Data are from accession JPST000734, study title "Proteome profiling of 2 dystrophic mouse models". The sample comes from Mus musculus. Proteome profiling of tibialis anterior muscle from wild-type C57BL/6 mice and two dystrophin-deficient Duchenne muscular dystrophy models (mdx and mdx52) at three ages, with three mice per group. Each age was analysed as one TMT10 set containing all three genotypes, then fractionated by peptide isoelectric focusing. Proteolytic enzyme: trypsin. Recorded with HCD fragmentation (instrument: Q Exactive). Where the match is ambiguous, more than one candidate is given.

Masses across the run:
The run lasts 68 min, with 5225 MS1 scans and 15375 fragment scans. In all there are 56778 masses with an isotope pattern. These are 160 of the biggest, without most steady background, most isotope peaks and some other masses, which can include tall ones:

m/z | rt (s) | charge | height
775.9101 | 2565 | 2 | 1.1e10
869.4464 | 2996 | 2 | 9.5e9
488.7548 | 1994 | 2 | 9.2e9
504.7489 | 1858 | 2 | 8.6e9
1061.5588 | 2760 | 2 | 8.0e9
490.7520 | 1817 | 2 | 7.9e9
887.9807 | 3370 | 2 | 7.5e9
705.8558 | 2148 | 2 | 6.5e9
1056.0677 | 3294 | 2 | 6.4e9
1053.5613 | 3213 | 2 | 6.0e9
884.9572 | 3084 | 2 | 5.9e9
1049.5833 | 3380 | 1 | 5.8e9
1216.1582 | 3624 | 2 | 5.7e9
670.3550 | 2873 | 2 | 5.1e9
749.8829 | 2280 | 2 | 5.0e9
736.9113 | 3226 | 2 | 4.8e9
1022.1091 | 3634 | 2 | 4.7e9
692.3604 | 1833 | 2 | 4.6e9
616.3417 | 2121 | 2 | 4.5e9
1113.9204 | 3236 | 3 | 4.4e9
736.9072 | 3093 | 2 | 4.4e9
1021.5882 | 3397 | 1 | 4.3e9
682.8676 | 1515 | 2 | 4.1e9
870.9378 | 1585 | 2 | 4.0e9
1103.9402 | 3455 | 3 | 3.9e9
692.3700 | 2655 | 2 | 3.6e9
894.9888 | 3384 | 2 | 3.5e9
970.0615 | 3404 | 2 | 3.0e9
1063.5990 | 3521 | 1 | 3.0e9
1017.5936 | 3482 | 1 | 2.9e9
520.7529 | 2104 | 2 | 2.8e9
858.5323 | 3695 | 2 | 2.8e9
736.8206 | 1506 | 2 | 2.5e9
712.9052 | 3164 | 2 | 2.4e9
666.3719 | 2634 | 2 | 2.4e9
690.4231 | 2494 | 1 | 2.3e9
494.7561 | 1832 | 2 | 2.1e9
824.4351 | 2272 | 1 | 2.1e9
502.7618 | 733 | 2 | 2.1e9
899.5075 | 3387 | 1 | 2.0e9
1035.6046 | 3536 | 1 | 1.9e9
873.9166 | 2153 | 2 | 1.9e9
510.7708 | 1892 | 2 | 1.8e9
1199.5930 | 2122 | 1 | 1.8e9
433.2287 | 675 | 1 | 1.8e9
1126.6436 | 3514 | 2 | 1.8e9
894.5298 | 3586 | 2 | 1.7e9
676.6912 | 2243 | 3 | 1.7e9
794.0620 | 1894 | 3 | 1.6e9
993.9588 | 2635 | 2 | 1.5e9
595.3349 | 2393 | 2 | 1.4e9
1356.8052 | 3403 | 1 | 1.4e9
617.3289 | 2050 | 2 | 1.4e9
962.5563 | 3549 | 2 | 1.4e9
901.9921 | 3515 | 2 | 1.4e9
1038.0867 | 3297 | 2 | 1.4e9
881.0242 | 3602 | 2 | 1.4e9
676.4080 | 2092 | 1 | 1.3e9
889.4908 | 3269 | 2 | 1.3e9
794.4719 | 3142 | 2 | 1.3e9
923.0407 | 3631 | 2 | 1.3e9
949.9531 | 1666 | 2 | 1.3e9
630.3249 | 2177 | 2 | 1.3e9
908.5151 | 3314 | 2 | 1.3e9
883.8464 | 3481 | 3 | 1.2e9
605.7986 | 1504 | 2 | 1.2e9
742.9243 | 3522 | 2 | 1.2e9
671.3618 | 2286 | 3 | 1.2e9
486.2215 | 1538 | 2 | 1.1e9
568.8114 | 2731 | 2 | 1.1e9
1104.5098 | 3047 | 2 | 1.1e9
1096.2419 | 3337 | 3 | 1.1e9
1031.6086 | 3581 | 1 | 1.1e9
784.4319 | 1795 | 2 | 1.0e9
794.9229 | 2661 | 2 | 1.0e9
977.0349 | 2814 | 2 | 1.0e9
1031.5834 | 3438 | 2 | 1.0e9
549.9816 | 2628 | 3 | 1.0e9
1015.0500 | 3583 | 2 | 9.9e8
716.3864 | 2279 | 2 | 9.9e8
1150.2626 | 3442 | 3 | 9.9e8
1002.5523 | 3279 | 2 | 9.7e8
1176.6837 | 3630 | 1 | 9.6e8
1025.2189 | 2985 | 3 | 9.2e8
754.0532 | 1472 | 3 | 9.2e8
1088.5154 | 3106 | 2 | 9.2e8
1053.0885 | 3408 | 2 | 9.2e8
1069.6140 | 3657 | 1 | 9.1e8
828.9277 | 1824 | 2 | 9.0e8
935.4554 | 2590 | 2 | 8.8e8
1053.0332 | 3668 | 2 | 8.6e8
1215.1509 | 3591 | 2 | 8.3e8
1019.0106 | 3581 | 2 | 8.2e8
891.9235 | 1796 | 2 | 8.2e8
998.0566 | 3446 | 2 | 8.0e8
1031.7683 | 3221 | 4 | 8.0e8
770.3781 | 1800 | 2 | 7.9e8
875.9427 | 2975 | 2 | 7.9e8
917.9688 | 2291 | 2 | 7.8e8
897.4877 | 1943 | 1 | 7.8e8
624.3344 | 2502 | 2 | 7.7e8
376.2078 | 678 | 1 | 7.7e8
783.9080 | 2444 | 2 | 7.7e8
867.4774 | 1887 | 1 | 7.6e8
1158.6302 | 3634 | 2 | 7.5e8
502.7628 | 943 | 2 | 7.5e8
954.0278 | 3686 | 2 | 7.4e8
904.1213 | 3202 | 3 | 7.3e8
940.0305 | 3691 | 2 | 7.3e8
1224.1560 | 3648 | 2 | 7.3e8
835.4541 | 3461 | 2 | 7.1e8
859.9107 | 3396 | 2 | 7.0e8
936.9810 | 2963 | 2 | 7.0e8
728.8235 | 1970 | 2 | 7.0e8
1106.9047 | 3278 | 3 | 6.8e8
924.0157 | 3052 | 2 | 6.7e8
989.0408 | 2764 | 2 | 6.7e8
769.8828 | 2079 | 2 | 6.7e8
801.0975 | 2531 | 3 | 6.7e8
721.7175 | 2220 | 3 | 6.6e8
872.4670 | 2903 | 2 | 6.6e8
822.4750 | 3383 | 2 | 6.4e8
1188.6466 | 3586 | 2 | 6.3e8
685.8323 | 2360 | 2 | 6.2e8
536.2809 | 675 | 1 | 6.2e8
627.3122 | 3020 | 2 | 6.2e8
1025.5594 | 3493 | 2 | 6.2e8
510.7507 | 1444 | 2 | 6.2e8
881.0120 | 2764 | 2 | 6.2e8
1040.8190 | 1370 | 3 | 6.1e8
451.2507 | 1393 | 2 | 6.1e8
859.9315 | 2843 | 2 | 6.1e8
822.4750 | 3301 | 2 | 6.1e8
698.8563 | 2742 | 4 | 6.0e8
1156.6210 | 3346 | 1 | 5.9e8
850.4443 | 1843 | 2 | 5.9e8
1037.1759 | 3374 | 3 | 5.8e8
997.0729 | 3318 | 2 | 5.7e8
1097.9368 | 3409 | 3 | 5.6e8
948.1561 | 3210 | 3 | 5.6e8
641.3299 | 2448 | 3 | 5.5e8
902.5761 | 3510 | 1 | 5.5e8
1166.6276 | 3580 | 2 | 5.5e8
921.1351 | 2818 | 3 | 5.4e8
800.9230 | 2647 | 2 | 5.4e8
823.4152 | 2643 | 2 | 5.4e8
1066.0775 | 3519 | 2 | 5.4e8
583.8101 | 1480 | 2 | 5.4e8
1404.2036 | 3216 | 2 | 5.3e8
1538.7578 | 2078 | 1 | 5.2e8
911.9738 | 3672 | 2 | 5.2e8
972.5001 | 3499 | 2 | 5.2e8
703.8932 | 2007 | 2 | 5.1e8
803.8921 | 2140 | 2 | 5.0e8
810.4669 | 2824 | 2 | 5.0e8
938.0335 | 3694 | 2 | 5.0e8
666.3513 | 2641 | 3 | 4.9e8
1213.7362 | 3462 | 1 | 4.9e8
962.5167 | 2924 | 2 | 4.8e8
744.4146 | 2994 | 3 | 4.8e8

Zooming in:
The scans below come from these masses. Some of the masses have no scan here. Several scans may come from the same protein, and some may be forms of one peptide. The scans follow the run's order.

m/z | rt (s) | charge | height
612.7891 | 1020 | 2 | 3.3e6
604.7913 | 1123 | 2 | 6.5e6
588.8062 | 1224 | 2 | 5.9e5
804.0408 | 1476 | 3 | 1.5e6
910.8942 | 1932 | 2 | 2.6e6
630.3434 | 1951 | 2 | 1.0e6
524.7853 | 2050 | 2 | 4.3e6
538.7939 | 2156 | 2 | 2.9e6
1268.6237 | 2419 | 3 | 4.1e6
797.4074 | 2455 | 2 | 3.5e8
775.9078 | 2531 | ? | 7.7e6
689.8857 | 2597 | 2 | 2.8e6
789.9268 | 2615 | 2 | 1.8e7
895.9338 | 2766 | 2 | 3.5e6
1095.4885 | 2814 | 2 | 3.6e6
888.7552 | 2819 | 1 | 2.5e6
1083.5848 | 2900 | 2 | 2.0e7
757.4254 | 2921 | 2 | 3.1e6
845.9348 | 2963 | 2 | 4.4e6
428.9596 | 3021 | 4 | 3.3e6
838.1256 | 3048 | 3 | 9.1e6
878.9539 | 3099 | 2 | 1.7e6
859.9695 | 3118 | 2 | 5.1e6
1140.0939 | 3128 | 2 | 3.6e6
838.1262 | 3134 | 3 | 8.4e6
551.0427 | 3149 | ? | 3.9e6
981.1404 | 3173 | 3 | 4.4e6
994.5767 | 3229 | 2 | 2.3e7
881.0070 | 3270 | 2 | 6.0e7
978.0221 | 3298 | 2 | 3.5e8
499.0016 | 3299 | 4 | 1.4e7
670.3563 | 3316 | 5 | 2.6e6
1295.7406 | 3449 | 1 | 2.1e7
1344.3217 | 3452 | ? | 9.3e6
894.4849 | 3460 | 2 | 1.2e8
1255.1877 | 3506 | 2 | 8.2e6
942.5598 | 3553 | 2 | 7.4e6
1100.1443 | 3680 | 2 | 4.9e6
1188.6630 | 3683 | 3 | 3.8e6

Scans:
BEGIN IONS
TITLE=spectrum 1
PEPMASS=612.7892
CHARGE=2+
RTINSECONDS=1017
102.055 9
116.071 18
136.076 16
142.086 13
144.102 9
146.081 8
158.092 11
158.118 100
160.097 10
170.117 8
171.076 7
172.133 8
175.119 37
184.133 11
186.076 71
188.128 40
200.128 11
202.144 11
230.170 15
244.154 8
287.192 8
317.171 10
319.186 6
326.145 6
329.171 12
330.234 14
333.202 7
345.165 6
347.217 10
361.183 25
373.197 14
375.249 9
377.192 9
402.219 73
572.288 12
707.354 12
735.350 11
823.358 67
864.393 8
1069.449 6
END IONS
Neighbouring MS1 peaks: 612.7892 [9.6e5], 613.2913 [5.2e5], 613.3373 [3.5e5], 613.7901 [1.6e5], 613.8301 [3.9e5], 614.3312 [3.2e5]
Likeliest peptide: [TMT6plex]-GDP[Oxidation]GYEGER
Confidence: 75%
From: Collagen alpha-1(VI) chain (Col6a1, Q04857), if the peptide is right
Ion assignments:
- imm E, 102.055
- imm Y, 136.076
- y1-NH3, 158.092
- y1, 175.119
- cleaved tag, 230.170
- b1, 287.192
- y3, 361.183
- b2, 402.219
- b4, 572.288
- a5, 707.354
- b5, 735.350
- y7, 823.358
- b6, 864.393

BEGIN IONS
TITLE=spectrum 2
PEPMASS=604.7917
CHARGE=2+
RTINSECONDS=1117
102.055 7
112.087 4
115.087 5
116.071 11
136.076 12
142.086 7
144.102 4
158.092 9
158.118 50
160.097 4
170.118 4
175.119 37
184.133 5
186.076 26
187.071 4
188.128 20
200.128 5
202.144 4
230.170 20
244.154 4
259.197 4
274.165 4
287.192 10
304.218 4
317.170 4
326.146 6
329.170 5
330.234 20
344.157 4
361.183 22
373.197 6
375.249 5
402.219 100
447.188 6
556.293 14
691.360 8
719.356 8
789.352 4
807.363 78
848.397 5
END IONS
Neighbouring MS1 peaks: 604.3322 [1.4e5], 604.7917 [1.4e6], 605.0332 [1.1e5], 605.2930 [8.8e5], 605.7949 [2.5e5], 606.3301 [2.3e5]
Likeliest peptide: [TMT6plex]-GDPGYEGER
Confidence: 99%
From: Collagen alpha-1(VI) chain (Col6a1, Q04857)
Ion assignments:
- imm E, 102.055
- imm R-NH3, 112.087
- imm Y, 136.076
- y1-NH3, 158.092
- y1, 175.119
- int EG, 187.071
- cleaved tag, 230.170
- a1, 259.197
- b1, 287.192
- y3-NH3, 344.157
- y3, 361.183
- b2, 402.219
- int PGYE, 447.188
- b4, 556.293
- a5, 691.360
- b5, 719.356
- y7-H2O, 789.352
- y7, 807.363
- b6, 848.397

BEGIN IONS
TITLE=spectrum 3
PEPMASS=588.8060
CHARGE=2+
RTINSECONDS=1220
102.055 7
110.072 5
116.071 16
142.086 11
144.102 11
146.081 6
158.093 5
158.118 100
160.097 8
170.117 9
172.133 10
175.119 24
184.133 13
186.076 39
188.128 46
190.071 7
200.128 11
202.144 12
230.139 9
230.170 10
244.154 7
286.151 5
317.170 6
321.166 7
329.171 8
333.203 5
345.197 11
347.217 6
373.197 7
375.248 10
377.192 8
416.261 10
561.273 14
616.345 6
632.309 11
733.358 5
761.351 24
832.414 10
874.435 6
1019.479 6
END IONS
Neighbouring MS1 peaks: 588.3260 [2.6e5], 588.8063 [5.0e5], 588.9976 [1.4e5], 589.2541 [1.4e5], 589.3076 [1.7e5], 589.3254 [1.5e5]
Likeliest peptide: [TMT6plex]-DSEAELQR
Confidence: 99%
From: Septin-7 (Septin7, O55131)
Ion assignments:
- imm E, 102.055
- y1-NH3, 158.093
- y1, 175.119
- cleaved tag, 230.170
- y2-NH3, 286.151
- b1, 345.197
- y6(2+), 373.197
- y3, 416.261
- b3, 561.273
- y5, 616.345
- b4, 632.309
- a5, 733.358
- b5, 761.351
- y7, 832.414
- b6, 874.435

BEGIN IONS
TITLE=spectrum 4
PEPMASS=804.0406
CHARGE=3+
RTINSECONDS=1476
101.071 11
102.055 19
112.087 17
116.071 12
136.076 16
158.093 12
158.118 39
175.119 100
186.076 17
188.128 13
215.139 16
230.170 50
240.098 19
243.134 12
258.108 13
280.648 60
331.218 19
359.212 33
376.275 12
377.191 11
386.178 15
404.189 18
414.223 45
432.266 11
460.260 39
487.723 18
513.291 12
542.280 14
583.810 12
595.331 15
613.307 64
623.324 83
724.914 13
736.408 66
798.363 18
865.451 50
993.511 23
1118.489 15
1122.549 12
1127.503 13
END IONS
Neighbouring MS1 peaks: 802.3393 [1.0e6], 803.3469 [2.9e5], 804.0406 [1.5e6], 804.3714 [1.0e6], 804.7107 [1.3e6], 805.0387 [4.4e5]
Likeliest peptide: [TMT6plex]-ETYIEQEQGENANDRNDR
Confidence: 99%
From: Exosome complex exonuclease RRP44 (Dis3, Q9CSH3)
Ion assignments:
- imm Q, 101.071
- imm E, 102.055
- imm R-NH3, 112.087
- imm Y, 136.076
- y1-NH3, 158.093
- y1, 175.119
- int IE-CO, 215.139
- cleaved tag, 230.170
- int EQ-H2O, 240.098
- int IE, 243.134
- int EQ, 258.108
- y4(2+), 280.648
- a1, 331.218
- b1, 359.212
- y3-H2O, 386.178
- y3, 404.189
- a2, 432.266
- b2, 460.260
- y8(2+), 487.723
- y4-H2O, 542.280
- a3, 595.331
- b3, 623.324
- b4, 736.408
- precursor-NH3(3+), 798.363
- b5, 865.451
- b6, 993.511
- b7, 1122.549

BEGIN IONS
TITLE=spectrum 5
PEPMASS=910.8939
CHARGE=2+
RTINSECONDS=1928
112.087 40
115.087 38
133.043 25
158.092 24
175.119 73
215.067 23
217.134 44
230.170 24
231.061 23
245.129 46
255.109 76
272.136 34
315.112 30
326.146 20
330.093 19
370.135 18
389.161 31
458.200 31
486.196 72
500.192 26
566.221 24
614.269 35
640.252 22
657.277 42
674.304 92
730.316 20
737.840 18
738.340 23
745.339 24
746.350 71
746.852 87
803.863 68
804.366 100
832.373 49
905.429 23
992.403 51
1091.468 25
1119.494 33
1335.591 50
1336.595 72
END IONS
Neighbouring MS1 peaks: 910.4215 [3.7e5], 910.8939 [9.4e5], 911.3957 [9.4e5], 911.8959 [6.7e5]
Likeliest peptide: [Acetyl]-GDDRPFVC[Carbamidomethyl]SAPGC[Carbamidomethyl]GQR
Confidence: 99%
From: Cyclic AMP-dependent transcription factor ATF-7 (Atf7, Q8R0S1)
Ion assignments:
- imm R-NH3, 112.087
- imm C(cam), 133.043
- y1-NH3, 158.092
- y1, 175.119
- b2, 215.067
- int PF-CO, 217.134
- int DD, 231.061
- int PF, 245.129
- int DR, 272.136
- int PGC[Carbamidomethyl], 315.112
- b3, 330.093
- a4, 458.200
- b4, 486.196
- int PGC[Carbamidomethyl]GQ, 500.192
- b5-NH3, 566.221
- y6-NH3, 657.277
- y6, 674.304
- b6, 730.316
- y13-NH3(2+), 737.840
- y13-NH3(2+) isotope, 738.340
- y7, 745.339
- y13(2+), 746.350
- y13(2+) isotope, 746.852
- y14(2+), 803.863
- y14(2+) isotope, 804.366
- y8, 832.373
- y9, 992.403
- y10, 1091.468
- y12, 1335.591
- y12 isotope, 1336.595

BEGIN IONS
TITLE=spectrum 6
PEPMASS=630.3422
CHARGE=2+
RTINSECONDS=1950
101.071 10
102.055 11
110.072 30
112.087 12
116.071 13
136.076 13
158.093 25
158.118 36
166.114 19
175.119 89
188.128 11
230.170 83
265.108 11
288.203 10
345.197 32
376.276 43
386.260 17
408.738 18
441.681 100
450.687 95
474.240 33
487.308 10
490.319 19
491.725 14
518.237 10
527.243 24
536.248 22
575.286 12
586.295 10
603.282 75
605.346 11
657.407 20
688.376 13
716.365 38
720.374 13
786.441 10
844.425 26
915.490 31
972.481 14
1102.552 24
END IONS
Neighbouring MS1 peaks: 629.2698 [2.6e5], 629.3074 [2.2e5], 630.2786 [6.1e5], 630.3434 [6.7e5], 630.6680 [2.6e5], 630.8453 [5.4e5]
Likeliest peptide: [TMT6plex]-DEEIQQLR
Confidence: 99%
From: Unconventional myosin-XVIIIa (Myo18a, A0A4Y5WWJ7)
Ion assignments:
- imm Q, 101.071
- imm E, 102.055
- imm R-NH3, 112.087
- y1-NH3, 158.093
- y1, 175.119
- cleaved tag, 230.170
- y2, 288.203
- b1, 345.197
- b2, 474.240
- a3, 575.286
- b3, 603.282
- y5, 657.407
- a4, 688.376
- b4, 716.365
- y6, 786.441
- b5, 844.425
- y7, 915.490
- b6, 972.481

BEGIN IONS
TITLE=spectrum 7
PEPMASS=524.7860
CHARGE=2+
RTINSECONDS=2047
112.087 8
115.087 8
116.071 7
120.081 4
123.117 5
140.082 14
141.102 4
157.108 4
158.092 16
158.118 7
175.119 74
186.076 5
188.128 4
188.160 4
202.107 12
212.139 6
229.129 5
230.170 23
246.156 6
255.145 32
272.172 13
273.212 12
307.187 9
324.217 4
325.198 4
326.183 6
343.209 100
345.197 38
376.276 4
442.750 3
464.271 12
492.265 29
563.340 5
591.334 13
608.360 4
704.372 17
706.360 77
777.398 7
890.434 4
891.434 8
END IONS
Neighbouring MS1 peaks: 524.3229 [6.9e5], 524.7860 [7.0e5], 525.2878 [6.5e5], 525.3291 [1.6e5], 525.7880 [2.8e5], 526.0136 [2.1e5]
Likeliest peptide: [TMT6plex]-DFVDAPR
Confidence: 99%
From: Phosphatidylinositol-3-phosphatase SAC1 (Sacm1l, Q9EP69)
Ion assignments:
- imm R-NH3, 112.087
- imm F, 120.081
- y1-H2O, 157.108
- y1-NH3, 158.092
- y1, 175.119
- cleaved tag, 230.170
- y2-NH3, 255.145
- y2, 272.172
- y3-H2O, 325.198
- y3-NH3, 326.183
- y3, 343.209
- b1, 345.197
- a2, 464.271
- b2, 492.265
- a3, 563.340
- b3, 591.334
- y6, 704.372
- b4, 706.360
- b5, 777.398

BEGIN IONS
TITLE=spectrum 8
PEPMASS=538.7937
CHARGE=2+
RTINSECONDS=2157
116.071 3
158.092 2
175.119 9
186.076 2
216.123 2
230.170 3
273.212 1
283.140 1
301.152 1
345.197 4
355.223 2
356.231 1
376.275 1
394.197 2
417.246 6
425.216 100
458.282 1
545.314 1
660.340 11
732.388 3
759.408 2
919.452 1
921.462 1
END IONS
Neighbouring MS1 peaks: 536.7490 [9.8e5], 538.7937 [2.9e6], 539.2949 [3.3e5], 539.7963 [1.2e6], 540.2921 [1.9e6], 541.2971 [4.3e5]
Likeliest peptide: [TMT6plex]-DISDVE[Methyl]R
Confidence: 90%
From: Inorganic pyrophosphatase (Ppa1, Q9D819)
Ion assignments:
- y1-NH3, 158.092
- y1, 175.119
- cleaved tag, 230.170
- y2-NH3, 301.152
- b1, 345.197
- y3, 417.246
- b2, 458.282
- b3, 545.314
- b4, 660.340
- y6, 732.388
- b5, 759.408

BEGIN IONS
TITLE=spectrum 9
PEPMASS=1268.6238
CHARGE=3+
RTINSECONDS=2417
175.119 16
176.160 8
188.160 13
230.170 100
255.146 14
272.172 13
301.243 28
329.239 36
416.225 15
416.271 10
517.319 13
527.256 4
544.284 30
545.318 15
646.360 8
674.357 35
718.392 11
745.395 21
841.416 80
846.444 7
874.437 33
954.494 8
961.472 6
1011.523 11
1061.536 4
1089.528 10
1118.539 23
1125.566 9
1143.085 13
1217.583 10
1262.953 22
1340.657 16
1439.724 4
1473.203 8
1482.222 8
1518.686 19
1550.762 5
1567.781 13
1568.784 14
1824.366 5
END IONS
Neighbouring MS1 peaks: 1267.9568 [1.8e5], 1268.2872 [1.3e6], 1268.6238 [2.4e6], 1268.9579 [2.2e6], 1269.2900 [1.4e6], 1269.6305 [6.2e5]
Likeliest peptide: [TMT6plex]-VSEEAESQQWDTSK[TMT6plex]GDQVSQNGLPAEQGSPR isolated at M+1
Confidence: 99%
From: Spectrin beta chain, non-erythrocytic 1 (Sptbn1, Q62261)
Ion assignments:
- y1, 175.119
- cleaved tag, 230.170
- y2-NH3, 255.146
- y2, 272.172
- a1, 301.243
- b1, 329.239
- y4, 416.225
- b2, 416.271
- a3, 517.319
- y5-NH3, 527.256
- y5, 544.284
- b3, 545.318
- a4, 646.360
- b4, 674.357
- b5, 745.395
- y8, 841.416
- a6, 846.444
- b6, 874.437
- y9, 954.494
- b7, 961.472
- y10, 1011.523
- a8, 1061.536
- b8, 1089.528
- b16(2+), 1118.539
- y11, 1125.566
- y20(2+), 1143.085
- b9, 1217.583
- y13, 1340.657
- y14, 1439.724
- b23-NH3(2+), 1473.203
- b11, 1518.686
- y15-NH3, 1550.762
- y15, 1567.781
- y15 isotope, 1568.784

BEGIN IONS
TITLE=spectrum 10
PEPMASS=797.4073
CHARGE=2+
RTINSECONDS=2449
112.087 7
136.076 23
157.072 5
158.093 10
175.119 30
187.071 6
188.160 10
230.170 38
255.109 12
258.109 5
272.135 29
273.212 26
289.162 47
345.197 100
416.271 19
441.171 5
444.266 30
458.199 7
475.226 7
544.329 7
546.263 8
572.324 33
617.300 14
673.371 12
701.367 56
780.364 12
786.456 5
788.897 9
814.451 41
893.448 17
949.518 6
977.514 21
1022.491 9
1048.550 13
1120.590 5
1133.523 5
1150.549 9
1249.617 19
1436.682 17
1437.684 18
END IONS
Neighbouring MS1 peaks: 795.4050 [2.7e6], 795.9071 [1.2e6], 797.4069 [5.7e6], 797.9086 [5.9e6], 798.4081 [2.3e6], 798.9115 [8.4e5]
Likeliest peptide: [TMT6plex]-DVQELYAAGENR
Confidence: 99%
From: Annexin A11 (Anxa11, P97384)
Ion assignments:
- imm R-NH3, 112.087
- imm Y, 136.076
- y1-NH3, 158.093
- y1, 175.119
- int GE, 187.071
- cleaved tag, 230.170
- int QE, 258.109
- y2-NH3, 272.135
- y2, 289.162
- b1, 345.197
- a2, 416.271
- b2, 444.266
- y4-NH3, 458.199
- y4, 475.226
- a3, 544.329
- y5, 546.263
- b3, 572.324
- y6, 617.300
- a4, 673.371
- b4, 701.367
- y7, 780.364
- a5, 786.456
- precursor-NH3(2+), 788.897
- b5, 814.451
- y8, 893.448
- a6, 949.518
- b6, 977.514
- y9, 1022.491
- b7, 1048.550
- y10-NH3, 1133.523
- y10, 1150.549
- y11, 1249.617

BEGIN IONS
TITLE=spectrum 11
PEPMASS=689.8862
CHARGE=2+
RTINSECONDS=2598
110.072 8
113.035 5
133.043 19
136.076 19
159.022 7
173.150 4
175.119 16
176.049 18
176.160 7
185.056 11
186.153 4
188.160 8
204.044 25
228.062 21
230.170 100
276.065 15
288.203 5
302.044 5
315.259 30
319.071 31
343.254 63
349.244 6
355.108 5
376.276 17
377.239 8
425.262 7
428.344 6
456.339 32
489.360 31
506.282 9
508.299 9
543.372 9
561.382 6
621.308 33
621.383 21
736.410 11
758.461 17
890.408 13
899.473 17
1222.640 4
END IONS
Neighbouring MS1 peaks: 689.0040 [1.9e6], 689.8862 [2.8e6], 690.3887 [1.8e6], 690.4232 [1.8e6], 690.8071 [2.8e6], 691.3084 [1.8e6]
Likeliest peptide: [TMT6plex]-FEDGPDLK[TMT6plex]
Confidence: 99%
From: Sorting nexin-7 (Snx7, Q9CY18)
Ion assignments:
- cleaved tag, 230.170
- a1, 349.244
- y1, 376.276
- b1, 377.239
- y2, 489.360
- b2, 506.282
- b3, 621.308
- y5, 758.461
- b6, 890.408

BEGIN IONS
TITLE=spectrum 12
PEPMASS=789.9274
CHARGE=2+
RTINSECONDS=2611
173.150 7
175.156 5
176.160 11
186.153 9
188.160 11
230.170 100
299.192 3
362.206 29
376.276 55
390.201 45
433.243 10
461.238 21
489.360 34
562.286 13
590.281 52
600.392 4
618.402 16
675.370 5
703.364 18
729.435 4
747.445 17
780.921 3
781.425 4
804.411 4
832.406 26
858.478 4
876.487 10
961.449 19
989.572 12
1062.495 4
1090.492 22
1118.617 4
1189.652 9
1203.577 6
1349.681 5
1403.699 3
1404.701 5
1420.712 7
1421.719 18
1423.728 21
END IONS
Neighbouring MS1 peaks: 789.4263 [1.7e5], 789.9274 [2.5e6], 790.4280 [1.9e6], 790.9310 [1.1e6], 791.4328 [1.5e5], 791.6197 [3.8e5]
Likeliest peptide: [TMT6plex]-C[Carbamidomethyl]AELEEELK[TMT6plex]
Confidence: 99%
From: Tropomyosin alpha-1 chain (Tpm1, P58771)
Ion assignments:
- cleaved tag, 230.170
- a1, 362.206
- y1, 376.276
- b1, 390.201
- a2, 433.243
- b2, 461.238
- y2, 489.360
- a3, 562.286
- b3, 590.281
- y3-H2O, 600.392
- y3, 618.402
- a4, 675.370
- b4, 703.364
- y4-H2O, 729.435
- y4, 747.445
- precursor-H2O(2+), 780.921
- precursor-H2O(2+) isotope, 781.425
- a5, 804.411
- b5, 832.406
- y5-H2O, 858.478
- y5, 876.487
- b6, 961.449
- y6, 989.572
- a7, 1062.495
- b7, 1090.492
- y7, 1118.617
- y8, 1189.652
- b8, 1203.577

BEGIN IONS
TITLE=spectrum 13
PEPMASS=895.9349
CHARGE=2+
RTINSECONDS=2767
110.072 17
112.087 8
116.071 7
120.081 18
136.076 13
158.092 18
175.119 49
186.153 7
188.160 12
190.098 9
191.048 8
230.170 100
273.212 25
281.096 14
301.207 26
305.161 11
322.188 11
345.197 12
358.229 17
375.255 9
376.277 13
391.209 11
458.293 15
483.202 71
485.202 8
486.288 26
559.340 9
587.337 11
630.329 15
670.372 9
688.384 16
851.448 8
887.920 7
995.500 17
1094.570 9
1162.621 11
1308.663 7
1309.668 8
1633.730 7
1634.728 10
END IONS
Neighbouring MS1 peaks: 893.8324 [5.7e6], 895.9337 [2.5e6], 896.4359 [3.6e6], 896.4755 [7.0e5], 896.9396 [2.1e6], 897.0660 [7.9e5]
Likeliest peptide: [TMT6plex]-AGQTTYSGVVDC[Carbamidomethyl]FR isolated at M+1
Confidence: 55%
Also possible: [TMT6plex]-AGQTTYSGVVDC[Carbamidomethyl]FR[Deamidated], probability 5%
From: Electrogenic aspartate/glutamate antiporter SLC25A12, mitochondrial (Slc25a12, Q8BH59), if the peptide is right
Ion assignments, taking the likeliest candidate:
- imm R-NH3, 112.087
- imm F, 120.081
- imm Y, 136.076
- y1-NH3, 158.092
- y1, 175.119
- cleaved tag, 230.170
- a1, 273.212
- b1, 301.207
- y2-NH3, 305.161
- y2, 322.188
- b2, 358.229
- a3, 458.293
- b3, 486.288
- a4, 559.340
- b4, 587.337
- b5-H2O, 670.372
- b5, 688.384
- b6, 851.448
- b8, 995.500
- b9, 1094.570
- b11, 1308.663
- b11 isotope, 1309.668

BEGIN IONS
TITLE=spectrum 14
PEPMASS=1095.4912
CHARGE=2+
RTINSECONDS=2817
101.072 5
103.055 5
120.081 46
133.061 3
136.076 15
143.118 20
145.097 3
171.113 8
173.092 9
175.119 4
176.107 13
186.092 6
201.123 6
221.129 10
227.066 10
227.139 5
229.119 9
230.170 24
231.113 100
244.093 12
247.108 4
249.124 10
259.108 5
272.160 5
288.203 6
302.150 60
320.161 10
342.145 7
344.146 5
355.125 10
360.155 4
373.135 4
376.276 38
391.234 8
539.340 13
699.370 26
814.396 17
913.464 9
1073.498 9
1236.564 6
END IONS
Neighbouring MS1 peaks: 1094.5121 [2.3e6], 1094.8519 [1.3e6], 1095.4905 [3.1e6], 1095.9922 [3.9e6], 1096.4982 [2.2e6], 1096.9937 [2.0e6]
Likeliest peptide: FTAVEDQYYC[Carbamidomethyl]VDC[Carbamidomethyl]YK[TMT6plex]
Confidence: 99%
From: Four and a half LIM domains protein 1 (Fhl1, P97447)
Ion assignments:
- imm Q, 101.072
- imm F, 120.081
- imm Y, 136.076
- int AV-CO, 143.118
- int TA-CO, 145.097
- int AV, 171.113
- int TA, 173.092
- int VE-CO, 201.123
- a2, 221.129
- int VE, 229.119
- cleaved tag, 230.170
- b2-H2O, 231.113
- int DQ, 244.093
- b2, 249.124
- int TAV, 272.160
- b3-H2O, 302.150
- b3, 320.161
- int VED, 344.146
- int EDQ-H2O, 355.125
- int EDQ, 373.135
- y1, 376.276
- y2, 539.340
- y3, 699.370
- y4, 814.396
- y5, 913.464
- y6, 1073.498
- y7, 1236.564

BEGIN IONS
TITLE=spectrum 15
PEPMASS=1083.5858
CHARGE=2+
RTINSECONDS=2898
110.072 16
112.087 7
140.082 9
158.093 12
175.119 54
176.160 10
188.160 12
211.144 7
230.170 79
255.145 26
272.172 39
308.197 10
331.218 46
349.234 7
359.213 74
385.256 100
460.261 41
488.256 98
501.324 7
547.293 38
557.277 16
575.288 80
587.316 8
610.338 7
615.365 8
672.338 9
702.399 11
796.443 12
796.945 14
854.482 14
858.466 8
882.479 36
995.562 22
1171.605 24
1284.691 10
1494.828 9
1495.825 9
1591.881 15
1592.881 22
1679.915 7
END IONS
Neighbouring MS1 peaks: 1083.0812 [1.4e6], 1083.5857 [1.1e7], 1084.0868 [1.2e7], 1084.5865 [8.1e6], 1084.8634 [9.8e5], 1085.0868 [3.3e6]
Likeliest peptide: [TMT6plex]-EESPPLIGQQATVSDIPR
Confidence: 99%
From: Fibronectin (Fn1, P11276)
Ion assignments:
- imm R-NH3, 112.087
- y1-NH3, 158.093
- y1, 175.119
- int PL, 211.144
- cleaved tag, 230.170
- y2-NH3, 255.145
- y2, 272.172
- int PPL, 308.197
- a1, 331.218
- b1, 359.213
- y3, 385.256
- a2, 460.261
- b2, 488.256
- a3, 547.293
- b3-H2O, 557.277
- b3, 575.288
- y5, 587.316
- b4, 672.338
- y15(2+), 796.443
- y15(2+) isotope, 796.945
- a6, 854.482
- y8, 858.466
- b6, 882.479
- b7, 995.562
- y11, 1171.605
- y12, 1284.691
- y14, 1494.828
- y14 isotope, 1495.825
- y15, 1591.881
- y15 isotope, 1592.881

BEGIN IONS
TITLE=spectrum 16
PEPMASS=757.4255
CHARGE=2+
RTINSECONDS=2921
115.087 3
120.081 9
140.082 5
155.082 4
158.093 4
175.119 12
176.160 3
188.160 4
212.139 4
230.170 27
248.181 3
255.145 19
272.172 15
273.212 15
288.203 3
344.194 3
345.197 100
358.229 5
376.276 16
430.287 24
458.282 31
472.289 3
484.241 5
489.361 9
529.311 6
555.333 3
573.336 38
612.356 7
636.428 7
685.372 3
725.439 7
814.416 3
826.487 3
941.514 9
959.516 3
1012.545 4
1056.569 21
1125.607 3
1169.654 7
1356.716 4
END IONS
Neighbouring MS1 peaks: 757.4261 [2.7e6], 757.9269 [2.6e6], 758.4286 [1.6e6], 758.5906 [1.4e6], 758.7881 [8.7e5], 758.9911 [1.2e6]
Likeliest peptide: [TMT6plex]-DIPGLTDTTVPR
Confidence: 99%
From: Small ribosomal subunit protein eS6 (Rps6, P62754)
Ion assignments:
- int PG, 155.082
- y1-NH3, 158.093
- y1, 175.119
- cleaved tag, 230.170
- y2-NH3, 255.145
- y2, 272.172
- b1, 345.197
- a2, 430.287
- b2, 458.282
- y4, 472.289
- int PGLTD, 484.241
- b3, 555.333
- y5, 573.336
- b4, 612.356
- b5, 725.439
- b6, 826.487
- b7, 941.514
- y9, 959.516
- y10, 1056.569
- b9-H2O, 1125.607
- y11, 1169.654

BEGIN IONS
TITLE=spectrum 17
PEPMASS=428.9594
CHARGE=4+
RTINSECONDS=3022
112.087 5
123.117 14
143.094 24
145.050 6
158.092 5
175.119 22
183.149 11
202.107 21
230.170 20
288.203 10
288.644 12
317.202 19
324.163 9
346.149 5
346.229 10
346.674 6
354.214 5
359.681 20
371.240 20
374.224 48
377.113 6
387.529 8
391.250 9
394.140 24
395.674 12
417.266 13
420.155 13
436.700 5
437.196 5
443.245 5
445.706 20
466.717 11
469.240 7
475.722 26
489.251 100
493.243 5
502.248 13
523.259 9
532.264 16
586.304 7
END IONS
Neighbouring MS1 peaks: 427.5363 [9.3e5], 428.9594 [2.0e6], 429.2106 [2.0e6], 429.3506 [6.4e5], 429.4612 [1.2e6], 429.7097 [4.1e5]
Likeliest peptide: [TMT6plex]-SGDPIANAVADM[Oxidation]LR with a calcium ion in place of two protons (+37.947 Da) (unlocalised)
Confidence: 40%
From: Tropomodulin-4 (Tmod4, Q9JLH8), if the peptide is right
Ion assignments:
- imm R-NH3, 112.087
- y1-NH3, 158.092
- y1, 175.119
- cleaved tag, 230.170
- y2, 288.203
- b1, 317.202
- a2, 346.229
- y3-CH4SO, 371.240
- b2, 374.224
- b3, 489.251
- b4, 586.304

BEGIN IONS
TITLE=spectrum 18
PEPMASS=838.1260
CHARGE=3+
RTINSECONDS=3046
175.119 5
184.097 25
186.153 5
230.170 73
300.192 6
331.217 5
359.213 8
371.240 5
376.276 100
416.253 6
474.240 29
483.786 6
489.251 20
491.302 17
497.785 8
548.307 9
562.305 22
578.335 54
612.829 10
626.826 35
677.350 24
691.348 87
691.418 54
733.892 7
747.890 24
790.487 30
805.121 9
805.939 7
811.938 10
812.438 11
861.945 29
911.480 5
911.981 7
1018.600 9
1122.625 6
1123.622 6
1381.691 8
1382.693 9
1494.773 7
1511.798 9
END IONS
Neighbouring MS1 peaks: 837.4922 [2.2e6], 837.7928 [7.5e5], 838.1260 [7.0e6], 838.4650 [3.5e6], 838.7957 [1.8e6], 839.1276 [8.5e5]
Likeliest peptide: [TMT6plex]-EDK[TMT6plex]YEEEIK[Succinyl]VLSDK[TMT6plex]
Confidence: 90%
From: Tropomyosin alpha-1 chain (Tpm1, P58771)
Ion assignments:
- cleaved tag, 230.170
- int VLS, 300.192
- a1, 331.217
- b1, 359.213
- y1, 376.276
- b3(2+), 416.253
- b2, 474.240
- y2, 491.302
- b4(2+), 497.785
- b5(2+), 562.305
- y3, 578.335
- b6(2+), 626.826
- b7(2+), 691.348
- y4, 691.418
- b8(2+), 747.890
- y5, 790.487
- b9(2+), 861.945
- b10(2+), 911.480
- b10(2+) isotope, 911.981
- y6, 1018.600
- b7, 1381.691
- b7 isotope, 1382.693
- b8, 1494.773

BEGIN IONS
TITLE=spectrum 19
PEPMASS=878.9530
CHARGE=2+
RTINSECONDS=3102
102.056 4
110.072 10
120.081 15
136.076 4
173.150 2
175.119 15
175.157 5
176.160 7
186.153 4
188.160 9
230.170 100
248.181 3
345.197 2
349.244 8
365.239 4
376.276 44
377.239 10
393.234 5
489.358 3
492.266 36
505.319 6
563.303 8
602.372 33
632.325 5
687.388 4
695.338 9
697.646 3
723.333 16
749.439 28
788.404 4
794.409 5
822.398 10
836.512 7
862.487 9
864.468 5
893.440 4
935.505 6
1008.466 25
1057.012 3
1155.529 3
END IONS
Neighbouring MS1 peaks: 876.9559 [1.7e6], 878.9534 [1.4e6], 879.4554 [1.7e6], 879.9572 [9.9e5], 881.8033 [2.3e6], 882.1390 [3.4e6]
Likeliest peptide: [TMT6plex]-FDAC[Carbamidomethyl]VADFPEK[TMT6plex]
Confidence: 99%
From: Sorting nexin-17 (Snx17, Q8BVL3)
Ion assignments:
- imm E, 102.056
- imm F, 120.081
- cleaved tag, 230.170
- a1, 349.244
- y1, 376.276
- b1, 377.239
- b2, 492.266
- y2, 505.319
- b3, 563.303
- y3, 602.372
- a4, 695.338
- b4, 723.333
- y4, 749.439
- a5, 794.409
- b5, 822.398
- y5, 864.468
- b6, 893.440
- y6, 935.505
- b7, 1008.466
- b8, 1155.529

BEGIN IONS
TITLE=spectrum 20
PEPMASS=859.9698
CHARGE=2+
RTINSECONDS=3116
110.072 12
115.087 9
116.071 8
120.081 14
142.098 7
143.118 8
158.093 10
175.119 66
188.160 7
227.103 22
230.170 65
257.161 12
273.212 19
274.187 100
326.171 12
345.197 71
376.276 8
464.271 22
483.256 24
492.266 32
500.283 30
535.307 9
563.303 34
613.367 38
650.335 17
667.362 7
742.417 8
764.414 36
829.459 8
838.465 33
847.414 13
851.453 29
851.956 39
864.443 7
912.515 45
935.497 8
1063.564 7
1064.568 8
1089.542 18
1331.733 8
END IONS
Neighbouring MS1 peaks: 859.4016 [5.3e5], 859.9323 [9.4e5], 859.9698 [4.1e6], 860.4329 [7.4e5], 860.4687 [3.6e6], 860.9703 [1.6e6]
Likeliest peptide: [TMT6plex]-DFASR[Deamidated]GIEIPEVR
Confidence: 90%
From: Dihydrolipoyl dehydrogenase, mitochondrial (Dld, O08749)
Ion assignments:
- imm F, 120.081
- y1-NH3, 158.093
- y1, 175.119
- int PE, 227.103
- cleaved tag, 230.170
- y2-NH3, 257.161
- y2, 274.187
- int PEV, 326.171
- b1, 345.197
- a2, 464.271
- y4-NH3, 483.256
- b2, 492.266
- y4, 500.283
- y9(2+), 535.307
- b3, 563.303
- y5, 613.367
- b4, 650.335
- y6, 742.417
- y7-NH3, 838.465
- b6-NH3, 847.414
- precursor-NH3(2+), 851.453
- precursor-NH3(2+) isotope, 851.956
- b6, 864.443
- y8, 912.515
- b8-NH3, 1089.542

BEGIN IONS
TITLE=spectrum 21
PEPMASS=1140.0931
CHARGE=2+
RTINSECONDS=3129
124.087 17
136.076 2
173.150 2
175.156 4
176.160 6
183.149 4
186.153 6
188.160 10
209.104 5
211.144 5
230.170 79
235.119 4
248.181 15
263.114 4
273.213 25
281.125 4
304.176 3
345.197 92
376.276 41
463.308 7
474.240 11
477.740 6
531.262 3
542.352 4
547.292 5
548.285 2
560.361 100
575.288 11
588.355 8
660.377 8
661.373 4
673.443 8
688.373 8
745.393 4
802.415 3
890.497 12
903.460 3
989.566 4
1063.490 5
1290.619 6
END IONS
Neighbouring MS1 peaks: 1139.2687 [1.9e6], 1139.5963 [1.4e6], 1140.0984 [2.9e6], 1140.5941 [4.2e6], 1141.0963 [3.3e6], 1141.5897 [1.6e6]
Likeliest peptide: [TMT6plex]-N[Deamidated]ETLGGTC[Carbamidomethyl]LNVGC[Carbamidomethyl]IPSK[TMT6plex]
Confidence: 99%
From: Dihydrolipoyl dehydrogenase, mitochondrial (Dld, O08749)
Ion assignments:
- int IP-CO, 183.149
- int IP, 211.144
- cleaved tag, 230.170
- b1, 345.197
- y1, 376.276
- y2, 463.308
- b2, 474.240
- y3-H2O, 542.352
- a3, 547.292
- y3, 560.361
- b3, 575.288
- a4, 660.377
- y4, 673.443
- b4, 688.373
- b5, 745.393
- b6, 802.415
- y6, 890.497
- b7, 903.460
- y7, 989.566
- b8, 1063.490
- b10, 1290.619

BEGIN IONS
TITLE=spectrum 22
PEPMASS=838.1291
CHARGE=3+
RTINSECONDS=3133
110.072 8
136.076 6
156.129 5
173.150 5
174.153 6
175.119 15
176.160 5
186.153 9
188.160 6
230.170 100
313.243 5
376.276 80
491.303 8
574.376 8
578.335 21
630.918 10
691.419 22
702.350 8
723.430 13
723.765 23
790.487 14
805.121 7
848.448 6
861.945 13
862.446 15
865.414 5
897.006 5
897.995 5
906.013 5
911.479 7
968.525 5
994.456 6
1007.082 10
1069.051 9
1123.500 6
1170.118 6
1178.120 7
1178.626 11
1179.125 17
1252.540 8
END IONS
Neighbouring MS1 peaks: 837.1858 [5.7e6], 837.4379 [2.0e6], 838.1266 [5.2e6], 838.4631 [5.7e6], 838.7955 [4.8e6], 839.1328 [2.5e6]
The same precursor as scan 18. A modification may sit on another residue here, which would move the fragments between the two sites. Recurring here: scan 18's b9(2+), b10(2+), y1, y2, y3, y4 and y5.
Likeliest peptide: [TMT6plex]-EDK[Succinyl]YEEEIK[TMT6plex]VLSDK[TMT6plex]
Confidence: 90%
From: Tropomyosin alpha-1 chain (Tpm1, P58771)
Ion assignments:
- imm Y, 136.076
- cleaved tag, 230.170
- y1, 376.276
- y2, 491.303
- y6(2+), 574.376
- y3, 578.335
- y7(2+), 630.918
- y4, 691.419
- b3, 702.350
- y5, 790.487
- b9(2+), 861.945
- b9(2+) isotope, 862.446
- b4, 865.414
- y11-H2O(2+), 897.006
- y11(2+), 906.013
- b10(2+), 911.479
- b5, 994.456
- b13(2+), 1069.051
- b6, 1123.500
- b7, 1252.540

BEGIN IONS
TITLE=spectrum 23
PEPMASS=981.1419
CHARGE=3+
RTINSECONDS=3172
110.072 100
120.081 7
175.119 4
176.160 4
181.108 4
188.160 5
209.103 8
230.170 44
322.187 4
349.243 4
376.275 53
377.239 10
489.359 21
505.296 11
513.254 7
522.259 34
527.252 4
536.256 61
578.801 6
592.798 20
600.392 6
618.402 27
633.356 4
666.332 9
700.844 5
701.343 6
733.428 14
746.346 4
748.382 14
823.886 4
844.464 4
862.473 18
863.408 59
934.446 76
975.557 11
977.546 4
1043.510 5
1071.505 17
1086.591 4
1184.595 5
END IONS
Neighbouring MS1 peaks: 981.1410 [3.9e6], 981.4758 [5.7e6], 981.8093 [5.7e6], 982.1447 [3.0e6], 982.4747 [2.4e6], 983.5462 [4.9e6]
Likeliest peptide: [TMT6plex]-FQQDDAHIFC[Carbamidomethyl]AM[Oxidation]EQIEDEIK[TMT6plex]
Confidence: 99%
From: Threonine--tRNA ligase 1, cytoplasmic (Tars1, Q9D0R2)
Ion assignments:
- imm H, 110.072
- imm F, 120.081
- int AH-CO, 181.108
- int AH, 209.103
- cleaved tag, 230.170
- int AHI, 322.187
- a1, 349.243
- y1, 376.275
- b1, 377.239
- y2, 489.359
- b2, 505.296
- b7-H2O(2+), 527.252
- b7(2+), 536.256
- b8(2+), 592.798
- y3-H2O, 600.392
- y3, 618.402
- b3, 633.356
- b9(2+), 666.332
- y4, 733.428
- b10(2+), 746.346
- b4, 748.382
- y5-H2O, 844.464
- y5, 862.473
- b5, 863.408
- b6, 934.446
- y6, 975.557
- a7, 1043.510
- b7, 1071.505
- y7-NH3, 1086.591
- b8, 1184.595

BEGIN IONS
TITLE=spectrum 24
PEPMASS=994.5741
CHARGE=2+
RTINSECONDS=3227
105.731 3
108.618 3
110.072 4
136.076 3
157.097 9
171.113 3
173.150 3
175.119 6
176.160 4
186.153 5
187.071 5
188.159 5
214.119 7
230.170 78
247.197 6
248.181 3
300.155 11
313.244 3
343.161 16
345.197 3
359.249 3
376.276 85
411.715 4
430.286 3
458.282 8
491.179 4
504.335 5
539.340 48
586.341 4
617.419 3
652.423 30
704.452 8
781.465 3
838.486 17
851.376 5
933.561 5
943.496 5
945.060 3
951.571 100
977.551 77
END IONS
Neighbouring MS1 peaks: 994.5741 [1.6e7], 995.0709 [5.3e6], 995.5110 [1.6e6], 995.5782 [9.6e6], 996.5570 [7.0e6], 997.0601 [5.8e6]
Likeliest peptide: [TMT6plex]-K[Succinyl]QLEDELVSLQK[TMT6plex]
Confidence: 90%
From: Tropomyosin alpha-1 chain (Tpm1, P58771)
Ion assignments:
- cleaved tag, 230.170
- y1-NH3, 359.249
- y1, 376.276
- a1, 430.286
- b1, 458.282
- y2, 504.335
- b2, 586.341
- y3, 617.419
- y4, 704.452
- b5, 943.496

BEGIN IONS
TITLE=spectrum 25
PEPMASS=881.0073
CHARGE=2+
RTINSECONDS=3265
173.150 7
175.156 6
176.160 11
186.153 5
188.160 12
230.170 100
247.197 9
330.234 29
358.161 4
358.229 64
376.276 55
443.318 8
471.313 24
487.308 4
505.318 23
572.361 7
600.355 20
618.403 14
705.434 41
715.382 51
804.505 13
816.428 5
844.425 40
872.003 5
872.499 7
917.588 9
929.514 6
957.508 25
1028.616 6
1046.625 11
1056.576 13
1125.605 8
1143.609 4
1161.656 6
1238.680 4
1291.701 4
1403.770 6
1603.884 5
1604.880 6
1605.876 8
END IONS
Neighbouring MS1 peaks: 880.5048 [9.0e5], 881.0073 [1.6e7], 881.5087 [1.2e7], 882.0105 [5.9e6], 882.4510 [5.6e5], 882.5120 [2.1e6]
Likeliest peptide: [TMT6plex]-QLEDELVSLQ[Deamidated]K[TMT6plex]
Confidence: 99%
From: Tropomyosin alpha-1 chain (Tpm1, P58771)
Ion assignments:
- cleaved tag, 230.170
- a1, 330.234
- int LED, 358.161
- b1, 358.229
- y1, 376.276
- a2, 443.318
- b2, 471.313
- y2-H2O, 487.308
- y2, 505.318
- a3, 572.361
- b3, 600.355
- y3, 618.403
- y4, 705.434
- b4, 715.382
- y5, 804.505
- a5, 816.428
- b5, 844.425
- precursor-H2O(2+), 872.003
- precursor-NH3(2+), 872.499
- y6, 917.588
- a6, 929.514
- b6, 957.508
- y7-H2O, 1028.616
- y7, 1046.625
- b7, 1056.576
- b8-H2O, 1125.605
- b8, 1143.609
- y8, 1161.656
- b9-H2O, 1238.680

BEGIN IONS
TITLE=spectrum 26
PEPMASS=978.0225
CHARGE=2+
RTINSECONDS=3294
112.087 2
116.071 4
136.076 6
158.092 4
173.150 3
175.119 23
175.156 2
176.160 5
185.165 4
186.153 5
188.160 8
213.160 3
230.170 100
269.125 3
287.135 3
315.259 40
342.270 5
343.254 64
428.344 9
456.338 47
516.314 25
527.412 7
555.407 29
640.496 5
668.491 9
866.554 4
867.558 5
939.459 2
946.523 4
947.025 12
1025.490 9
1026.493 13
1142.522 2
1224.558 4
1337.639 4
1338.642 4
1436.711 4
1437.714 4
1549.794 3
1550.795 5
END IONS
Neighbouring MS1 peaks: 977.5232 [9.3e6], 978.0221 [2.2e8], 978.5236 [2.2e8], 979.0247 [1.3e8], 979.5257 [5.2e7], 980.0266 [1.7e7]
Likeliest peptide: [TMT6plex]-IIVIM[Oxidation]DSYGSDLVER
Confidence: 99%
From: Long-chain-fatty-acid--CoA ligase 1 (Acsl1, P41216)
Ion assignments:
- imm R-NH3, 112.087
- imm Y, 136.076
- y1-NH3, 158.092
- y1, 175.119
- int IV-CO, 185.165
- int IV, 213.160
- cleaved tag, 230.170
- y2-NH3, 287.135
- a1, 315.259
- b1, 343.254
- a2, 428.344
- b2, 456.338
- y4, 516.314
- a3, 527.412
- b3, 555.407
- a4, 640.496
- b4, 668.491
- b6-CH4SO, 866.554
- y9, 1025.490

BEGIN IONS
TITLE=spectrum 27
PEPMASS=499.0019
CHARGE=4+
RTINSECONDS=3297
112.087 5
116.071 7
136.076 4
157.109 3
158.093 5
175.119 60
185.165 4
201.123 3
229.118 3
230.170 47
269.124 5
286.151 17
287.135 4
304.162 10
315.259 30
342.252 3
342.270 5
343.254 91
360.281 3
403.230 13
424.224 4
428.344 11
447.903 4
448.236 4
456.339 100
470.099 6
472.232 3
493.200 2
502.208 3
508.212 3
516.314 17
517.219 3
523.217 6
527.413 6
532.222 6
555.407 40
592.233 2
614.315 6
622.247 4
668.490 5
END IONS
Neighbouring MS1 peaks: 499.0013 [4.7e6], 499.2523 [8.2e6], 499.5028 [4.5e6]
Against scan 26, this peptide measures about 37.95 Da heavier. Recurring here: scan 26's b1, b2, b3, b4, y1 and y4.
Likeliest peptide: [TMT6plex]-IIVIM[Oxidation]DSYGSDLVER with a calcium ion in place of two protons (+37.947 Da) (unlocalised)
Confidence: 90%
From: Long-chain-fatty-acid--CoA ligase 1 (Acsl1, P41216)
Ion assignments:
- imm R-NH3, 112.087
- imm Y, 136.076
- y1-H2O, 157.109
- y1-NH3, 158.093
- y1, 175.119
- int VE-CO, 201.123
- int VE, 229.118
- cleaved tag, 230.170
- y2-H2O, 286.151
- y2-NH3, 287.135
- y2, 304.162
- a1, 315.259
- b1, 343.254
- y3, 403.230
- a2, 428.344
- b2, 456.339
- y4, 516.314
- y9-H2O(2+), 523.217
- a3, 527.413
- y9(2+), 532.222
- b3, 555.407
- b4, 668.490

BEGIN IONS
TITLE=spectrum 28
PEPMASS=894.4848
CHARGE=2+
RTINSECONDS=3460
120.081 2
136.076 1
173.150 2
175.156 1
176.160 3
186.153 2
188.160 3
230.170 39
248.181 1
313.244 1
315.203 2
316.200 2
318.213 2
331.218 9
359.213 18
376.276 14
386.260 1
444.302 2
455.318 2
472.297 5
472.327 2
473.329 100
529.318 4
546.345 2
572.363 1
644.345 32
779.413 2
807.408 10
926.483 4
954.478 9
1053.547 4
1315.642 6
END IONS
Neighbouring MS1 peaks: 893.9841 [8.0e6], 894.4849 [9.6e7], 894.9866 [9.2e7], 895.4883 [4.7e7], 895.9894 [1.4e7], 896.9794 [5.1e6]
Likeliest peptide: [TMT6plex]-ELGDYFVFDPK[TMT6plex]
Confidence: 99%
From: Protein diaphanous homolog 1 (Diaph1, O08808)
Ion assignments:
- imm F, 120.081
- imm Y, 136.076
- cleaved tag, 230.170
- a1, 331.218
- b1, 359.213
- y1, 376.276
- a2, 444.302
- y2-H2O, 455.318
- b2, 472.297
- y2, 473.329
- b3, 529.318
- b4, 644.345
- a5, 779.413
- b5, 807.408
- a6, 926.483
- b6, 954.478
- b7, 1053.547
- b9, 1315.642

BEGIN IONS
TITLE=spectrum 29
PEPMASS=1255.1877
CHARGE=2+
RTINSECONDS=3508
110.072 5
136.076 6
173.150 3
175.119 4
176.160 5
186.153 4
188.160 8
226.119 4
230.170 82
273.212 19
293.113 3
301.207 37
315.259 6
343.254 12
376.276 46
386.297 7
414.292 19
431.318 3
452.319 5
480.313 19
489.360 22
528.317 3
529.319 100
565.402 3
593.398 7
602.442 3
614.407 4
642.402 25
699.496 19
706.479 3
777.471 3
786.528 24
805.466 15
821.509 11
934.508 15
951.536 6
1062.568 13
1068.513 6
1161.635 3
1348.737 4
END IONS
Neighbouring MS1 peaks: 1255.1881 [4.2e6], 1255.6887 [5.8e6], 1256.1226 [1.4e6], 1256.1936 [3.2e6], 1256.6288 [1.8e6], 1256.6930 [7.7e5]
Likeliest peptide: [TMT6plex]-AIDIYEQVGTSAMDSPLLK[TMT6plex]
Confidence: 99%
From: Alpha-soluble NSF attachment protein (Napa, Q9DB05)
Ion assignments:
- imm Y, 136.076
- cleaved tag, 230.170
- a1, 273.212
- int YE, 293.113
- b1, 301.207
- y1, 376.276
- a2, 386.297
- b2, 414.292
- y2, 489.360
- b3, 529.319
- y3, 602.442
- a4, 614.407
- b4, 642.402
- y4, 699.496
- a5, 777.471
- y5, 786.528
- b5, 805.466
- b6, 934.508
- b7, 1062.568
- b8, 1161.635
- y11, 1348.737

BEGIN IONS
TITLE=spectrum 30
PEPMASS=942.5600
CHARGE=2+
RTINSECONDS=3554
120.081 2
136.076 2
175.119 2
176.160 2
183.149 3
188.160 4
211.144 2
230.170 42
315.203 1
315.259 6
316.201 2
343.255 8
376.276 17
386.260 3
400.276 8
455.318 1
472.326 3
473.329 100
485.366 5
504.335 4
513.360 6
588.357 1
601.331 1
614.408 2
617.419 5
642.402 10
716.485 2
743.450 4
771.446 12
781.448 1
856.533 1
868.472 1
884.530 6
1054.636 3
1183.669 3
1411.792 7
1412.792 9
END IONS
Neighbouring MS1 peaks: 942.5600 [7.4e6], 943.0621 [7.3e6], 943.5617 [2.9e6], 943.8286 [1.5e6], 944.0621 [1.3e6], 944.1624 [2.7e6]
Likeliest peptide: [TMT6plex]-LGLEELGIELDPK[TMT6plex]
Confidence: 99%
From: Dihydrolipoyl dehydrogenase, mitochondrial (Dld, O08749)
Ion assignments:
- cleaved tag, 230.170
- a1, 315.259
- b1, 343.255
- y1, 376.276
- b2, 400.276
- y2-H2O, 455.318
- y2, 473.329
- a3, 485.366
- b3, 513.360
- y3, 588.357
- a4, 614.408
- b4, 642.402
- a5, 743.450
- b5, 771.446
- a6, 856.533
- b6, 884.530
- b8, 1054.636
- b9, 1183.669
- b11, 1411.792
- b11 isotope, 1412.792

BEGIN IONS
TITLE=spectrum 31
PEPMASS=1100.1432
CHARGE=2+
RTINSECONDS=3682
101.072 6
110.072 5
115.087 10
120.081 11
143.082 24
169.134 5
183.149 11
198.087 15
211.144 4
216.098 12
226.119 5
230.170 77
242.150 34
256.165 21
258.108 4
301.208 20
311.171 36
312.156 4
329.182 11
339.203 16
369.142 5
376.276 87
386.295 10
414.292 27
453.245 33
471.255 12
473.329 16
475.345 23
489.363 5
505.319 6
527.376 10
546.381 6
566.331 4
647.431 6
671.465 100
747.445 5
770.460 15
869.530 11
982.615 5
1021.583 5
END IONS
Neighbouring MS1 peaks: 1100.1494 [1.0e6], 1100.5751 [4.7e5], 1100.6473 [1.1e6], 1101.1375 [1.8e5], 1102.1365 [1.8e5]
Likeliest peptide: [TMT6plex]-ALLNEVIILEDELEK[TMT6plex]
Confidence: 90%
From: Vezatin (Vezt, Q3ZK22)
Ion assignments:
- cleaved tag, 230.170
- b1, 301.208
- y1, 376.276
- a2, 386.295
- b2, 414.292
- y2, 505.319
- b3, 527.376
- y4, 747.445
- b5, 770.460
- b6, 869.530
- b7, 982.615

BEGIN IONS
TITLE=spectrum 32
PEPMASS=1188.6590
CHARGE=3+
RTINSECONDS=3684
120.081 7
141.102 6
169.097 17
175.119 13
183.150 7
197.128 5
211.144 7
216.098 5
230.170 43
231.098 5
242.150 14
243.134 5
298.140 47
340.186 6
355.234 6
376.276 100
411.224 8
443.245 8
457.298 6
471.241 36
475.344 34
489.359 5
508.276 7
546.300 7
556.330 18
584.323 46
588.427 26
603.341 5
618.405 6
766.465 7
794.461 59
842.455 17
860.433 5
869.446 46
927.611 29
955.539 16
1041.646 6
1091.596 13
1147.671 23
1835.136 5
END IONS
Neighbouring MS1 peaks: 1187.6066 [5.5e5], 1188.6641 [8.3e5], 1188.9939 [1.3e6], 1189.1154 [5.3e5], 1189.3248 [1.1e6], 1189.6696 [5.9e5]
Likeliest peptide: [TMT6plex]-D[Dehydrated]GSIPLPAEILAGGC[Carbamidomethyl]AGGSQVIFTNPLEIVK[TMT6plex]
Confidence: 30%
Also possible: [TMT6plex]-DGS[Dehydrated]IPLPAEILAGGC[Carbamidomethyl]AGGSQVIFTNPLEIVK[TMT6plex], probability 10%
From: Electrogenic aspartate/glutamate antiporter SLC25A12, mitochondrial (Slc25a12, Q8BH59), if the peptide is right
Ion assignments, taking the likeliest candidate:
- imm F, 120.081
- int PA-CO, 141.102
- int PA, 169.097
- int IP-CO, 183.150
- int IP, 211.144
- int SQ, 216.098
- cleaved tag, 230.170
- int LAG, 242.150
- int EI, 243.134
- int PAE, 298.140
- int PLE, 340.186
- int ILAG, 355.234
- y1, 376.276
- int LPAE, 411.224
- a3, 443.245
- b3, 471.241
- y2, 475.344
- int PLPAE, 508.276
- a4, 556.330
- b4, 584.323
- y3, 588.427
- a6, 766.465
- b6, 794.461
- y6, 927.611
- y7, 1041.646
- b9, 1091.596

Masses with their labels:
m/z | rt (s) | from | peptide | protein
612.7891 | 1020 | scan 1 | [TMT6plex]-GDP[Oxidation]GYEGER (uncertain) | Col6a1, if the peptide is right
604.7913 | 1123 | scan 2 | [TMT6plex]-GDPGYEGER | Col6a1
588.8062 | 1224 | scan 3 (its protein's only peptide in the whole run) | [TMT6plex]-DSEAELQR | Septin7 (rests on one peptide)
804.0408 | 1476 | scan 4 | [TMT6plex]-ETYIEQEQGENANDRNDR | Dis3
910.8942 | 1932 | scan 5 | [Acetyl]-GDDRPFVC[Carbamidomethyl]SAPGC[Carbamidomethyl]GQR | Atf7
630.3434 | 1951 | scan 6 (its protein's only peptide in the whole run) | [TMT6plex]-DEEIQQLR | Myo18a (rests on one peptide)
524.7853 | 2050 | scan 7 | [TMT6plex]-DFVDAPR | Sacm1l
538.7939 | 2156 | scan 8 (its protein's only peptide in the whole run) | [TMT6plex]-DISDVE[Methyl]R | Ppa1 (rests on one peptide)
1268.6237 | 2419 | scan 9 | [TMT6plex]-VSEEAESQQWDTSK[TMT6plex]GDQVSQNGLPAEQGSPR isolated at M+1 | Sptbn1
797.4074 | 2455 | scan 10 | [TMT6plex]-DVQELYAAGENR | Anxa11
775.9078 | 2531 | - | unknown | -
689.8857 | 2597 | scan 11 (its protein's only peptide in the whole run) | [TMT6plex]-FEDGPDLK[TMT6plex] | Snx7 (rests on one peptide)
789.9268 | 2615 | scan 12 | [TMT6plex]-C[Carbamidomethyl]AELEEELK[TMT6plex] | Tpm1
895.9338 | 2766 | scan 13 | [TMT6plex]-AGQTTYSGVVDC[Carbamidomethyl]FR isolated at M+1 (uncertain) | Slc25a12, if the peptide is right
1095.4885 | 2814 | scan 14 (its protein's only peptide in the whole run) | FTAVEDQYYC[Carbamidomethyl]VDC[Carbamidomethyl]YK[TMT6plex] | Fhl1 (rests on one peptide)
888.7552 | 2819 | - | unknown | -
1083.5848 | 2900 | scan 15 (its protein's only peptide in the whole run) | [TMT6plex]-EESPPLIGQQATVSDIPR | Fn1 (rests on one peptide)
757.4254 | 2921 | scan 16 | [TMT6plex]-DIPGLTDTTVPR | Rps6
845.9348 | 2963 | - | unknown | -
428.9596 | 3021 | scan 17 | [TMT6plex]-SGDPIANAVADM[Oxidation]LR with a calcium ion in place of two protons (+37.947 Da) (unlocalised) (only a guess) | Tmod4, if the peptide is right
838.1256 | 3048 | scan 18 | [TMT6plex]-EDK[TMT6plex]YEEEIK[Succinyl]VLSDK[TMT6plex] | Tpm1
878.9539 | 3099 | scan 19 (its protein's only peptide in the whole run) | [TMT6plex]-FDAC[Carbamidomethyl]VADFPEK[TMT6plex] | Snx17 (rests on one peptide)
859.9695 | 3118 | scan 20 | [TMT6plex]-DFASR[Deamidated]GIEIPEVR | Dld
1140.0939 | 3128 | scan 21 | [TMT6plex]-N[Deamidated]ETLGGTC[Carbamidomethyl]LNVGC[Carbamidomethyl]IPSK[TMT6plex] | Dld
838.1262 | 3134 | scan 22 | [TMT6plex]-EDK[Succinyl]YEEEIK[TMT6plex]VLSDK[TMT6plex] | Tpm1
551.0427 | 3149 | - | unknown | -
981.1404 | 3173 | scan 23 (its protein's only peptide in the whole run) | [TMT6plex]-FQQDDAHIFC[Carbamidomethyl]AM[Oxidation]EQIEDEIK[TMT6plex] | Tars1 (rests on one peptide)
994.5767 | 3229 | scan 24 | [TMT6plex]-K[Succinyl]QLEDELVSLQK[TMT6plex] | Tpm1
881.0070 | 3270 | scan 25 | [TMT6plex]-QLEDELVSLQ[Deamidated]K[TMT6plex] | Tpm1
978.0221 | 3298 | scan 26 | [TMT6plex]-IIVIM[Oxidation]DSYGSDLVER | Acsl1
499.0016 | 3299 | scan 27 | [TMT6plex]-IIVIM[Oxidation]DSYGSDLVER plus a calcium ion in place of two protons (+37.947 Da), site not determined | Acsl1
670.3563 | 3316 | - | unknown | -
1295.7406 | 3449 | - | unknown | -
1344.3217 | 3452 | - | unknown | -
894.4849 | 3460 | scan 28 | [TMT6plex]-ELGDYFVFDPK[TMT6plex] | Diaph1
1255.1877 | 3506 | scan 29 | [TMT6plex]-AIDIYEQVGTSAMDSPLLK[TMT6plex] | Napa
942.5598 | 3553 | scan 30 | [TMT6plex]-LGLEELGIELDPK[TMT6plex] | Dld
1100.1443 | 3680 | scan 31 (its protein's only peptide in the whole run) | [TMT6plex]-ALLNEVIILEDELEK[TMT6plex] | Vezt (rests on one peptide)
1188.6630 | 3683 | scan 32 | [TMT6plex]-D[Dehydrated]GSIPLPAEILAGGC[Carbamidomethyl]AGGSQVIFTNPLEIVK[TMT6plex] (only a guess) | Slc25a12, if the peptide is right

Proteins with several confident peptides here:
- Scans 12, 18, 22, 24 and 25: 4 peptides of Tropomyosin alpha-1 chain (Tpm1, P58771). These scans cover residues 37-48, 190-198 and 218-231 of its 284 residues.
- Scans 20, 21 and 30: 3 peptides of Dihydrolipoyl dehydrogenase, mitochondrial (Dld, O08749). These scans cover residues 73-89, 105-117 and 322-334 of its 509 residues.